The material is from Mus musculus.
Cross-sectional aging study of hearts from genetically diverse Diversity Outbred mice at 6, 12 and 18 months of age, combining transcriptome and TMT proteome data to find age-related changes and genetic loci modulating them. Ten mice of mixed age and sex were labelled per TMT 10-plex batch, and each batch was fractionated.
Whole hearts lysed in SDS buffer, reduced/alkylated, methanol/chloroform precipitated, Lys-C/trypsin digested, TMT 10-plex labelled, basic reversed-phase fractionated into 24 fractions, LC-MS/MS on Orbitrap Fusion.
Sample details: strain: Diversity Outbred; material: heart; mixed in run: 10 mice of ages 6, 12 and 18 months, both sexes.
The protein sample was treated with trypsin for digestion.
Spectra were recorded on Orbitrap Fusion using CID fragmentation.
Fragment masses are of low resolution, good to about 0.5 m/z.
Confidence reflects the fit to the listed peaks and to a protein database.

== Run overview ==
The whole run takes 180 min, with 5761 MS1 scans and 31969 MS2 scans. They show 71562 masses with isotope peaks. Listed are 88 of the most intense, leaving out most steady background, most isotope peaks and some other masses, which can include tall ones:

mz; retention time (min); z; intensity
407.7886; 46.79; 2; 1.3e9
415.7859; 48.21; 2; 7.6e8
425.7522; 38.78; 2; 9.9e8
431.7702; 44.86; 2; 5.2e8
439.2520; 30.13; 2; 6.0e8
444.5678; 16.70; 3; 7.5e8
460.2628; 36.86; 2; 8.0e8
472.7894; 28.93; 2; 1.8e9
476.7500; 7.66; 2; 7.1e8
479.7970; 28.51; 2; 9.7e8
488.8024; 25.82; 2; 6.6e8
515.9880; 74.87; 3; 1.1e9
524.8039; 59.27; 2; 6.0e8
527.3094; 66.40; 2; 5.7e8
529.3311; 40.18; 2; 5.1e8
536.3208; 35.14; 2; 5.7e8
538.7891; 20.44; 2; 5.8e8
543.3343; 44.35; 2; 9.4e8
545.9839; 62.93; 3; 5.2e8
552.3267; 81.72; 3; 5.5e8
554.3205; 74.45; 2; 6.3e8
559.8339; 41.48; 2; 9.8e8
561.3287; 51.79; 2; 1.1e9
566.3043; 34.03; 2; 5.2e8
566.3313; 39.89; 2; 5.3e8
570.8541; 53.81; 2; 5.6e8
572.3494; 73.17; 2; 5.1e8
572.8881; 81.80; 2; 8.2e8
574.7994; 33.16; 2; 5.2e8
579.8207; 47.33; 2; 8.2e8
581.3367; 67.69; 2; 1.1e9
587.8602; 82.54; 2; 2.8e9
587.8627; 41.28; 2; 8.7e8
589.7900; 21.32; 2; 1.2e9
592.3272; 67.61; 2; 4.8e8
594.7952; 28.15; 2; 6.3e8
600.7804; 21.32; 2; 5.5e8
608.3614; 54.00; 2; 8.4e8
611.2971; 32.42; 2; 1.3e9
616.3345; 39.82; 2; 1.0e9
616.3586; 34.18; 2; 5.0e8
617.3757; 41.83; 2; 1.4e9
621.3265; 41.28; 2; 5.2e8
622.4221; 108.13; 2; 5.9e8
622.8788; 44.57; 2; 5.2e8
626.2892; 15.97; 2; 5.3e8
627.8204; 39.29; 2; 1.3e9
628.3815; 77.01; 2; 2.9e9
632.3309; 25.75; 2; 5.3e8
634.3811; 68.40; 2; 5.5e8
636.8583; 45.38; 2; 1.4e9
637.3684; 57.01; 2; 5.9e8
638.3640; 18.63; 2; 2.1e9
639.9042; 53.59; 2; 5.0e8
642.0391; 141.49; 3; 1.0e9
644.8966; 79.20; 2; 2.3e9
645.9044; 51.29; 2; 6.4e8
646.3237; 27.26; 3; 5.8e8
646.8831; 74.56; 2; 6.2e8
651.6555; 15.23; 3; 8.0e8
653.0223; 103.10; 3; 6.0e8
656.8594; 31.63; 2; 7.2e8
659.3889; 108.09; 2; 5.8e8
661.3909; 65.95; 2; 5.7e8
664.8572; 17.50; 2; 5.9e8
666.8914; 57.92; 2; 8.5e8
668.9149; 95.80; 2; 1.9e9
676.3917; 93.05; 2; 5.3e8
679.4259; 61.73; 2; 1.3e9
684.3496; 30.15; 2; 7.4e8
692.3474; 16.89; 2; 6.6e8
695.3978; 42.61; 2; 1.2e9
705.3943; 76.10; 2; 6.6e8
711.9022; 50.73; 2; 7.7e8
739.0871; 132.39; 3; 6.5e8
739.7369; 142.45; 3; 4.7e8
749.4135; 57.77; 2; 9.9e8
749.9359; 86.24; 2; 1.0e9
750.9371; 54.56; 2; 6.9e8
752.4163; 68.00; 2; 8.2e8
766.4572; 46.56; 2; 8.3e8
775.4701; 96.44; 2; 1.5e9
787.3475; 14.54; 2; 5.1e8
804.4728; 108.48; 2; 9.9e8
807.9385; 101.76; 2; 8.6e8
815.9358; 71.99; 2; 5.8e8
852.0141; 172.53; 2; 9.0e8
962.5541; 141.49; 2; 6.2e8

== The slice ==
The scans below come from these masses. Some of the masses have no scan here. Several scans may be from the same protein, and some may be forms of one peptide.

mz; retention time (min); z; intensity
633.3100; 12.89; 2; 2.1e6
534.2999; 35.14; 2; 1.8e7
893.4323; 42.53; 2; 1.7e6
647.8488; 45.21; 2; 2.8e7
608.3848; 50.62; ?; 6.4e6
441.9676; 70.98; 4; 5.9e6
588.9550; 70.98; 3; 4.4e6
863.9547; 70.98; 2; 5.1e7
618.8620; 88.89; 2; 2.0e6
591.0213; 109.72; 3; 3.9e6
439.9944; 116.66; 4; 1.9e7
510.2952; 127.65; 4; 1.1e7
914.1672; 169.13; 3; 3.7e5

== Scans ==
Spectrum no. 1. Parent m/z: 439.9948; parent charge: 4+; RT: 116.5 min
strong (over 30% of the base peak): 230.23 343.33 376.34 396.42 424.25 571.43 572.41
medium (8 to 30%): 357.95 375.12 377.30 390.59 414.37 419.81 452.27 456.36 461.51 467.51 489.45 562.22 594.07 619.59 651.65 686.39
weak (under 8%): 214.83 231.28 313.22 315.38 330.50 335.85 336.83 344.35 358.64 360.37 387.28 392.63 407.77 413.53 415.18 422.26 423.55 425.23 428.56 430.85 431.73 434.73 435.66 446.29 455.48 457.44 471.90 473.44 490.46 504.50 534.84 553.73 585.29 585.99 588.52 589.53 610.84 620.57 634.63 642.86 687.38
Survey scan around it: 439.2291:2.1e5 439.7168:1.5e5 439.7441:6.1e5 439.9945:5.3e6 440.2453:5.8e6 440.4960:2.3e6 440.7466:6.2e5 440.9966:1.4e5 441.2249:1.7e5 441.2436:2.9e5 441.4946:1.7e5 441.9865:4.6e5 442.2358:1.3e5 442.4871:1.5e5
Call: not identified

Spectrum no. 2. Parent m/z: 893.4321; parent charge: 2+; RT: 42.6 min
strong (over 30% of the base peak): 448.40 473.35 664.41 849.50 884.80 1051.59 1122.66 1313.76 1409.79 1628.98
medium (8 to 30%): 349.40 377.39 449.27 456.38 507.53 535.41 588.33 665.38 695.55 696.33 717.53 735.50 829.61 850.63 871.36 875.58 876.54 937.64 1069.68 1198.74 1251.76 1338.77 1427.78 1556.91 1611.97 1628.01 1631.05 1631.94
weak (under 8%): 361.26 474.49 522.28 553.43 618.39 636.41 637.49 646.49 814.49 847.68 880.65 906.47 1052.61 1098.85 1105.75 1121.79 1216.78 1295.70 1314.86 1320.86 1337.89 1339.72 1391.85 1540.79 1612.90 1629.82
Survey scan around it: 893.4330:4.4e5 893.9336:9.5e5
Call: (+229.16)-FASEANGYQ(+0.98)DNIAR
Confidence in the match: very strong
From: Desmin (Des, P31001)
Fragment ions:
349.40: a1
377.39: b1
448.40: b2
449.27: b2 M+1
456.38: y4-17
473.35: y4
474.49: y4 M+1
507.53: a3
535.41: b3
588.33: y5
636.41: a4
646.49: b4-18
664.41: b4
665.38: b4 M+1
717.53: y6 or b5-18
735.50: b5
849.50: b6
850.63: b6 M+1
880.65: y7
884.80: parent-18(2+)
906.47: b7
937.64: y8
1051.59: y9
1069.68: b8
1105.75: y10-17
1122.66: y10
1198.74: b9
1251.76: y11
1295.70: b10-18
1313.76: b10
1314.86: b10 M+1
1320.86: y12-18
1338.77: y12
1339.72: y12 M+1
1391.85: y13-18
1409.79: y13
1427.78: b11
1540.79: b12
1611.97: b13
1612.90: b13 M+1

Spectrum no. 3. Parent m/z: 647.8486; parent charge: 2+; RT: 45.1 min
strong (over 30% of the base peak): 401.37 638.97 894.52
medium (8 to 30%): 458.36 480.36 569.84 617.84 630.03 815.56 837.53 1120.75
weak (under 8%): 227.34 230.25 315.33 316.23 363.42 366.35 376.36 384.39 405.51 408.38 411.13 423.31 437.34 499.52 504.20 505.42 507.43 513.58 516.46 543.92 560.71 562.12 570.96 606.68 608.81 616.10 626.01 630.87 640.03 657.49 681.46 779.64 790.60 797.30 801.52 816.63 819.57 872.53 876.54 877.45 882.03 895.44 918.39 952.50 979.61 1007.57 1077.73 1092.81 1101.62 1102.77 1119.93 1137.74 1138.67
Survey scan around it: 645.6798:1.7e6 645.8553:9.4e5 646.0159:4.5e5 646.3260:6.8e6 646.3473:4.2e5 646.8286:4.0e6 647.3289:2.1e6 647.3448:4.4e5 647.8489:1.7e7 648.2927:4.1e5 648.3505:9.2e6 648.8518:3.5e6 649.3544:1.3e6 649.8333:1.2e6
Call: (+229.16)-LDGNQDLIR with a sodium ion in place of a proton (+21.982 Da) (unlocalised)
Confidence in the match: strong
From: Isocitrate dehydrogenase [NADP], mitochondrial (Idh2, P54071)
Fragment ions:
401.37: y3
408.38: y7(2+)
480.36: b2
638.97: parent-18(2+)
815.56: y7
816.63: y7 M+1
876.54: b6-18
894.52: b6
895.44: b6 M+1
1007.57: b7
1120.75: b8

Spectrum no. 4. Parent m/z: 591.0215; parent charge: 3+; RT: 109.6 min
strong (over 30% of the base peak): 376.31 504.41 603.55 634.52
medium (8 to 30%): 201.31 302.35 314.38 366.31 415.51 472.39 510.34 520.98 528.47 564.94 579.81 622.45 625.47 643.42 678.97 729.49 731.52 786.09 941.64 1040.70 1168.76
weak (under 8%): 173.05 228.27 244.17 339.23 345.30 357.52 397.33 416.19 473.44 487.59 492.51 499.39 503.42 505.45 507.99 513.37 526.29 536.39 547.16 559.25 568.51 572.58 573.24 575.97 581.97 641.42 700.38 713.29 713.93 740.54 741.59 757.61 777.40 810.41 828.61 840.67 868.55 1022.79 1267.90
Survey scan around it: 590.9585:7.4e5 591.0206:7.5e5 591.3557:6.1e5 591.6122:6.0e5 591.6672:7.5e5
Call: SIITLDGGALVQVQK(+229.16)
Confidence in the match: very strong
From: Fatty acid-binding protein, adipocyte (Fabp4, P04117)
Fragment ions:
201.31: b2
302.35: y3(2+)
314.38: b3
366.31: y4(2+)
376.31: y1
397.33: b4-18
472.39: y6(2+)
504.41: y2
505.45: y2 M+1
507.99: y7(2+)
510.34: b5-18
520.98: b11(2+)
528.47: b5
536.39: y8(2+)
564.94: y9(2+)
575.97: b12-18(2+)
603.55: y3
622.45: y10(2+)
625.47: b6-18 or b13-18(2+)
634.52: b13(2+)
643.42: b6
678.97: y11(2+)
700.38: b7
729.49: y12(2+)
731.52: y4
757.61: b8
786.09: y13(2+)
828.61: b9
941.64: b10
1040.70: b11
1168.76: b12
1267.90: b13

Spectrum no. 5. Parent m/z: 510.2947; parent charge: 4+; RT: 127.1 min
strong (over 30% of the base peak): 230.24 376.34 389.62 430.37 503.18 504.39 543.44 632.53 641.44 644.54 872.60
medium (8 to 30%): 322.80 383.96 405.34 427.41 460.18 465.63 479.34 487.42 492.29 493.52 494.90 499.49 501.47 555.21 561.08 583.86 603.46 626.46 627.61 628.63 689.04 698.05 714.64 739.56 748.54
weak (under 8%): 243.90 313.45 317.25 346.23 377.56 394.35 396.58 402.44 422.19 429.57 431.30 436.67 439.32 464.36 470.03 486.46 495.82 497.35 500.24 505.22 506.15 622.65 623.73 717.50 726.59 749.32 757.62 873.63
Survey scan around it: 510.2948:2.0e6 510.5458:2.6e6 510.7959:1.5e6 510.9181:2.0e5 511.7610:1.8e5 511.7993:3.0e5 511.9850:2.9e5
Call: not identified

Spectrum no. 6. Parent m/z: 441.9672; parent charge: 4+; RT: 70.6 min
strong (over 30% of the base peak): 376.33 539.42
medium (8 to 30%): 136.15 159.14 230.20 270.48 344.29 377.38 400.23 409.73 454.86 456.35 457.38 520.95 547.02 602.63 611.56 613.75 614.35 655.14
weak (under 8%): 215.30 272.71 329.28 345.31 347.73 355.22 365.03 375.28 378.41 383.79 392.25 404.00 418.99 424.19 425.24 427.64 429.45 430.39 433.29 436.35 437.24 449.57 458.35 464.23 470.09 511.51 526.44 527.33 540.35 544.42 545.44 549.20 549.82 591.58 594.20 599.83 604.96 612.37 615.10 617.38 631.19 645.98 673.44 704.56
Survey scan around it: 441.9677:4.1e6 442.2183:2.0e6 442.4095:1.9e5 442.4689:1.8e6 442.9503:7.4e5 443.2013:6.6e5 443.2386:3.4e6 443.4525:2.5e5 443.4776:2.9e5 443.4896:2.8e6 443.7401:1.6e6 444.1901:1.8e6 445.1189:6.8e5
Call: (+229.16)-NISEAEEWYK(+229.16) with a calcium ion in place of two protons (+37.947 Da); the site is not settled
Confidence in the match: strong
From: Desmin (Des, P31001)
Fragment ions:
136.15: imm Y
159.14: imm W
270.48: y2(2+)
344.29: b1
376.33: y1
377.38: y1 M+1
429.45: a2
457.38: b2
458.35: b2 M+1
520.95: b7(2+)
527.33: b3-17
539.42: y2
540.35: y2 M+1
544.42: b3
547.02: y6(2+)
611.56: y7(2+)
613.75: b8(2+)
655.14: y8(2+)
673.44: b4

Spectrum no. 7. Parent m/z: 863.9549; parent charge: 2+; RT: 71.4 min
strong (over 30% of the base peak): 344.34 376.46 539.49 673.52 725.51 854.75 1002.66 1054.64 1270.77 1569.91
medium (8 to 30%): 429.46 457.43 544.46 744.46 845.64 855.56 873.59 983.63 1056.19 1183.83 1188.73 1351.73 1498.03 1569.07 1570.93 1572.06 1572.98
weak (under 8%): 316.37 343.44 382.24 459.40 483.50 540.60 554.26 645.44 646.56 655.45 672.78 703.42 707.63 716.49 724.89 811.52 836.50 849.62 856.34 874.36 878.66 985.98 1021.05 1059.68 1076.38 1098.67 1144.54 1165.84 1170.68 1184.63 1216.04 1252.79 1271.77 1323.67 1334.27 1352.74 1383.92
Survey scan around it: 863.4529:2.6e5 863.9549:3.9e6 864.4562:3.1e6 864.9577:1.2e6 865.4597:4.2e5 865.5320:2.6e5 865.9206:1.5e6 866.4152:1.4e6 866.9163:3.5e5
Compared with scan 6, this peptide measures about 37.94 Da lighter. The peaks in common include scan 6's b1, b2, b3, b4, y1 and y2.
Call: (+229.16)-NISEAEEWYK(+229.16)
Confidence in the match: very strong
From: Desmin (Des, P31001)
Fragment ions:
316.37: a1
344.34: b1
376.46: y1
429.46: a2
457.43: b2
539.49: y2
540.60: y2 M+1
544.46: b3
645.44: a4
655.45: b4-18
673.52: b4
707.63: y3-18
716.49: a5
725.51: y3
744.46: b5
836.50: y4-18
845.64: a6
873.59: b6
983.63: y5
1002.66: b7
1054.64: y6
1165.84: y7-18
1170.68: b8-18
1183.83: y7
1184.63: y7 M+1
1188.73: b8
1252.79: y8-18
1270.77: y8
1271.77: y8 M+1
1323.67: a9
1351.73: b9
1352.74: b9 M+1
1383.92: y9

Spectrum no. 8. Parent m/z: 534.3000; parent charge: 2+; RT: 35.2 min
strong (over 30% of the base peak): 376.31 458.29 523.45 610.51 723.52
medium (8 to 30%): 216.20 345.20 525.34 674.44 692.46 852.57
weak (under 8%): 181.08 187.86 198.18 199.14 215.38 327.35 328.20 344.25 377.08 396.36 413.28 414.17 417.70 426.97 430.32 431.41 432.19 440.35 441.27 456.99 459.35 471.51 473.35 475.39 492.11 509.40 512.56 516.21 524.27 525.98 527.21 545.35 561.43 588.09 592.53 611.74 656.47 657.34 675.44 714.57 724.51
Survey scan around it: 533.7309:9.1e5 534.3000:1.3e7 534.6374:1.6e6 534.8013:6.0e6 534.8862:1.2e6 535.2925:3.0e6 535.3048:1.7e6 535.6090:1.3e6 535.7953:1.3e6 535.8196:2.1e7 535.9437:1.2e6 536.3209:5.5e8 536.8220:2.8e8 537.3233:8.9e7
Call: NTEISFK(+229.16)
Confidence in the match: very strong
From: Fatty acid-binding protein, adipocyte (Fabp4, P04117) (or a close relative)
Fragment ions:
198.18: b2-18
199.14: b2-17
216.20: b2
327.35: b3-18
345.20: b3
376.31: y1
430.32: a4
440.35: b4-18
458.29: b4
459.35: b4 M+1
523.45: y2
524.27: y2 M+1
525.34: parent-18(2+)
545.35: b5
610.51: y3
674.44: b6-18
692.46: b6
723.52: y4
724.51: y4 M+1
852.57: y5

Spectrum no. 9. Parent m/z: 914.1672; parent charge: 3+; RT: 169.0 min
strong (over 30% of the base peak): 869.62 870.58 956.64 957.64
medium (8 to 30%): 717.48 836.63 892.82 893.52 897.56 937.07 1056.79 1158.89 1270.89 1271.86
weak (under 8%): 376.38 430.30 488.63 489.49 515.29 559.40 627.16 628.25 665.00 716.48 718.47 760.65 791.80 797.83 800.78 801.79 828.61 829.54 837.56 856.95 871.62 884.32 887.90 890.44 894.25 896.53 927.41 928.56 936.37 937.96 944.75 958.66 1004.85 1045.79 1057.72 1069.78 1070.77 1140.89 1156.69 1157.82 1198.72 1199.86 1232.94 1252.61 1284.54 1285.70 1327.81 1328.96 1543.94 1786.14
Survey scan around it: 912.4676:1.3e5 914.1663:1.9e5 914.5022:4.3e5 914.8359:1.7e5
Call: (+229.16)-VTASEPLETLGSEGALSPGGVASLLR
Confidence in the match: very strong
From: a variant or close relative of Complement C4-B (C4b, P01029)
Fragment ions:
430.30: b2
488.63: y4
559.40: y5
717.48: b5
718.47: b5 M+1
836.63: b15(2+)
869.62: y9
870.58: y9 M+1
892.82: b16(2+)
956.64: y10
957.64: y10 M+1
1056.79: b8
1057.72: b8 M+1
1069.78: y11
1070.77: y11 M+1
1140.89: y12
1157.82: b9
1270.89: b10
1327.81: b11
1328.96: b11 M+1
1543.94: b13

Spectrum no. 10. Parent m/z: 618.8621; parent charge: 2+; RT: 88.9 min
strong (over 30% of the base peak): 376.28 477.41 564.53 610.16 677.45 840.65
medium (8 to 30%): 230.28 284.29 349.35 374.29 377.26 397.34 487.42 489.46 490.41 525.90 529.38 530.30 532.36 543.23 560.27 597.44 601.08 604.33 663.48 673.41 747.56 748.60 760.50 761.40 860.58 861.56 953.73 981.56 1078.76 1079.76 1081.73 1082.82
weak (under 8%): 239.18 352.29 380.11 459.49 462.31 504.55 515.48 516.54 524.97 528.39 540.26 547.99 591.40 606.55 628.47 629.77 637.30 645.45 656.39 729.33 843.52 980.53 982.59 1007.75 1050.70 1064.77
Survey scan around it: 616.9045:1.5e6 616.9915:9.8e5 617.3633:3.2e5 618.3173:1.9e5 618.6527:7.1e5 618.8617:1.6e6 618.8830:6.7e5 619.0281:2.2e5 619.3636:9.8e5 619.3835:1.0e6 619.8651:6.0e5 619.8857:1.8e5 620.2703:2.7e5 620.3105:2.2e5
Call: WPLYLSTK(+229.16)
Confidence in the match: very strong
From: Isocitrate dehydrogenase [NADP], mitochondrial (Idh2, P54071) (or a close relative)
Fragment ions:
284.29: b2
376.28: y1
397.34: b3
459.49: y2-18
477.41: y2
525.90: y7(2+)
532.36: a4
560.27: b4
564.53: y3
610.16: parent-18(2+)
645.45: a5
656.39: b5-17
673.41: b5
677.45: y4
760.50: b6
840.65: y5
843.52: b7-18
861.56: b7
953.73: y6
1050.70: y7

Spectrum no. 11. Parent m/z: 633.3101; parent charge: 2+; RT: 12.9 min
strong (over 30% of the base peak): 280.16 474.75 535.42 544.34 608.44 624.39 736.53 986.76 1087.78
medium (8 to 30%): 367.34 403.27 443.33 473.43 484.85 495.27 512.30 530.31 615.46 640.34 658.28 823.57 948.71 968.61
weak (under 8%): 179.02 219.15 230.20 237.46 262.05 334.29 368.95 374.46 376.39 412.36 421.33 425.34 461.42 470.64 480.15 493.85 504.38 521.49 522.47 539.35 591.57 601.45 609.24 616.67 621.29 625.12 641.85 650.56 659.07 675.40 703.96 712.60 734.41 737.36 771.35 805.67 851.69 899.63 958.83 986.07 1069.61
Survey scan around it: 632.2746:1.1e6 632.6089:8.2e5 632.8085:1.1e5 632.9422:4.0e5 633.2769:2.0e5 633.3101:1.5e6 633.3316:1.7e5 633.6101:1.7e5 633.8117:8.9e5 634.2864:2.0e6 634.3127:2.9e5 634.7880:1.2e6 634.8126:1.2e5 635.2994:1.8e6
Call: (+229.16)-HQIQSYTC(+57.02)
Confidence in the match: very strong
From: Desmin (Des, P31001)
Fragment ions:
179.02: y1
280.16: y2
367.34: b1
425.34: y3-18
443.33: y3
484.85: b6-18(2+)
495.27: b2
512.30: y4-18
530.31: y4
544.34: b7(2+)
591.57: b3-17
608.44: b3
624.39: parent-18(2+)
640.34: y5-18
658.28: y5
736.53: b4
737.36: b4 M+1
771.35: y6
805.67: b5-18
823.57: b5
899.63: y7
968.61: b6-18
986.76: b6
1069.61: b7-18
1087.78: b7

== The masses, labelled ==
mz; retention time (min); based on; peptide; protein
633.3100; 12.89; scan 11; (+229.16)-HQIQSYTC(+57.02); Des
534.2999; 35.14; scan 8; NTEISFK(+229.16); Fabp4 (or a close relative)
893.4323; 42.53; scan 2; (+229.16)-FASEANGYQ(+0.98)DNIAR; Des
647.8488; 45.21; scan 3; (+229.16)-LDGNQDLIR, carrying a sodium ion in place of a proton (+21.982 Da) at an undetermined site; Idh2
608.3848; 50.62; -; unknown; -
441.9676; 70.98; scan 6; (+229.16)-NISEAEEWYK(+229.16) plus a calcium ion in place of two protons (+37.947 Da), site not determined; Des
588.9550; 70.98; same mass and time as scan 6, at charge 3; (+229.16)-NISEAEEWYK(+229.16), carrying a calcium ion in place of two protons (+37.947 Da) at an undetermined site; Des
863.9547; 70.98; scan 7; (+229.16)-NISEAEEWYK(+229.16); Des
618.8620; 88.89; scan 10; WPLYLSTK(+229.16); Idh2 (or a close relative)
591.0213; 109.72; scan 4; SIITLDGGALVQVQK(+229.16); Fabp4
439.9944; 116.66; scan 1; unknown; -
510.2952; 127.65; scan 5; unknown; -
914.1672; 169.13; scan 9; (+229.16)-VTASEPLETLGSEGALSPGGVASLLR; a variant or close relative of C4b

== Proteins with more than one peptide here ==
- Scans 2, 6, 7 and 11: 3 peptides of Desmin (Des, P31001). These scans cover residues 287-296, 325-332 and 355-368 of its 469 residues.
- Scans 3 and 10: 2 peptides of Isocitrate dehydrogenase [NADP], mitochondrial (Idh2, P54071). These scans cover residues 244-251 and 385-393 of its 452 residues. 1 of the peptides could also come from a close relative.
- Scans 4 and 8: 2 peptides of Fatty acid-binding protein, adipocyte (Fabp4, P04117). These scans cover residues 60-66 and 83-97 of its 132 residues. 1 of the peptides could also come from a close relative.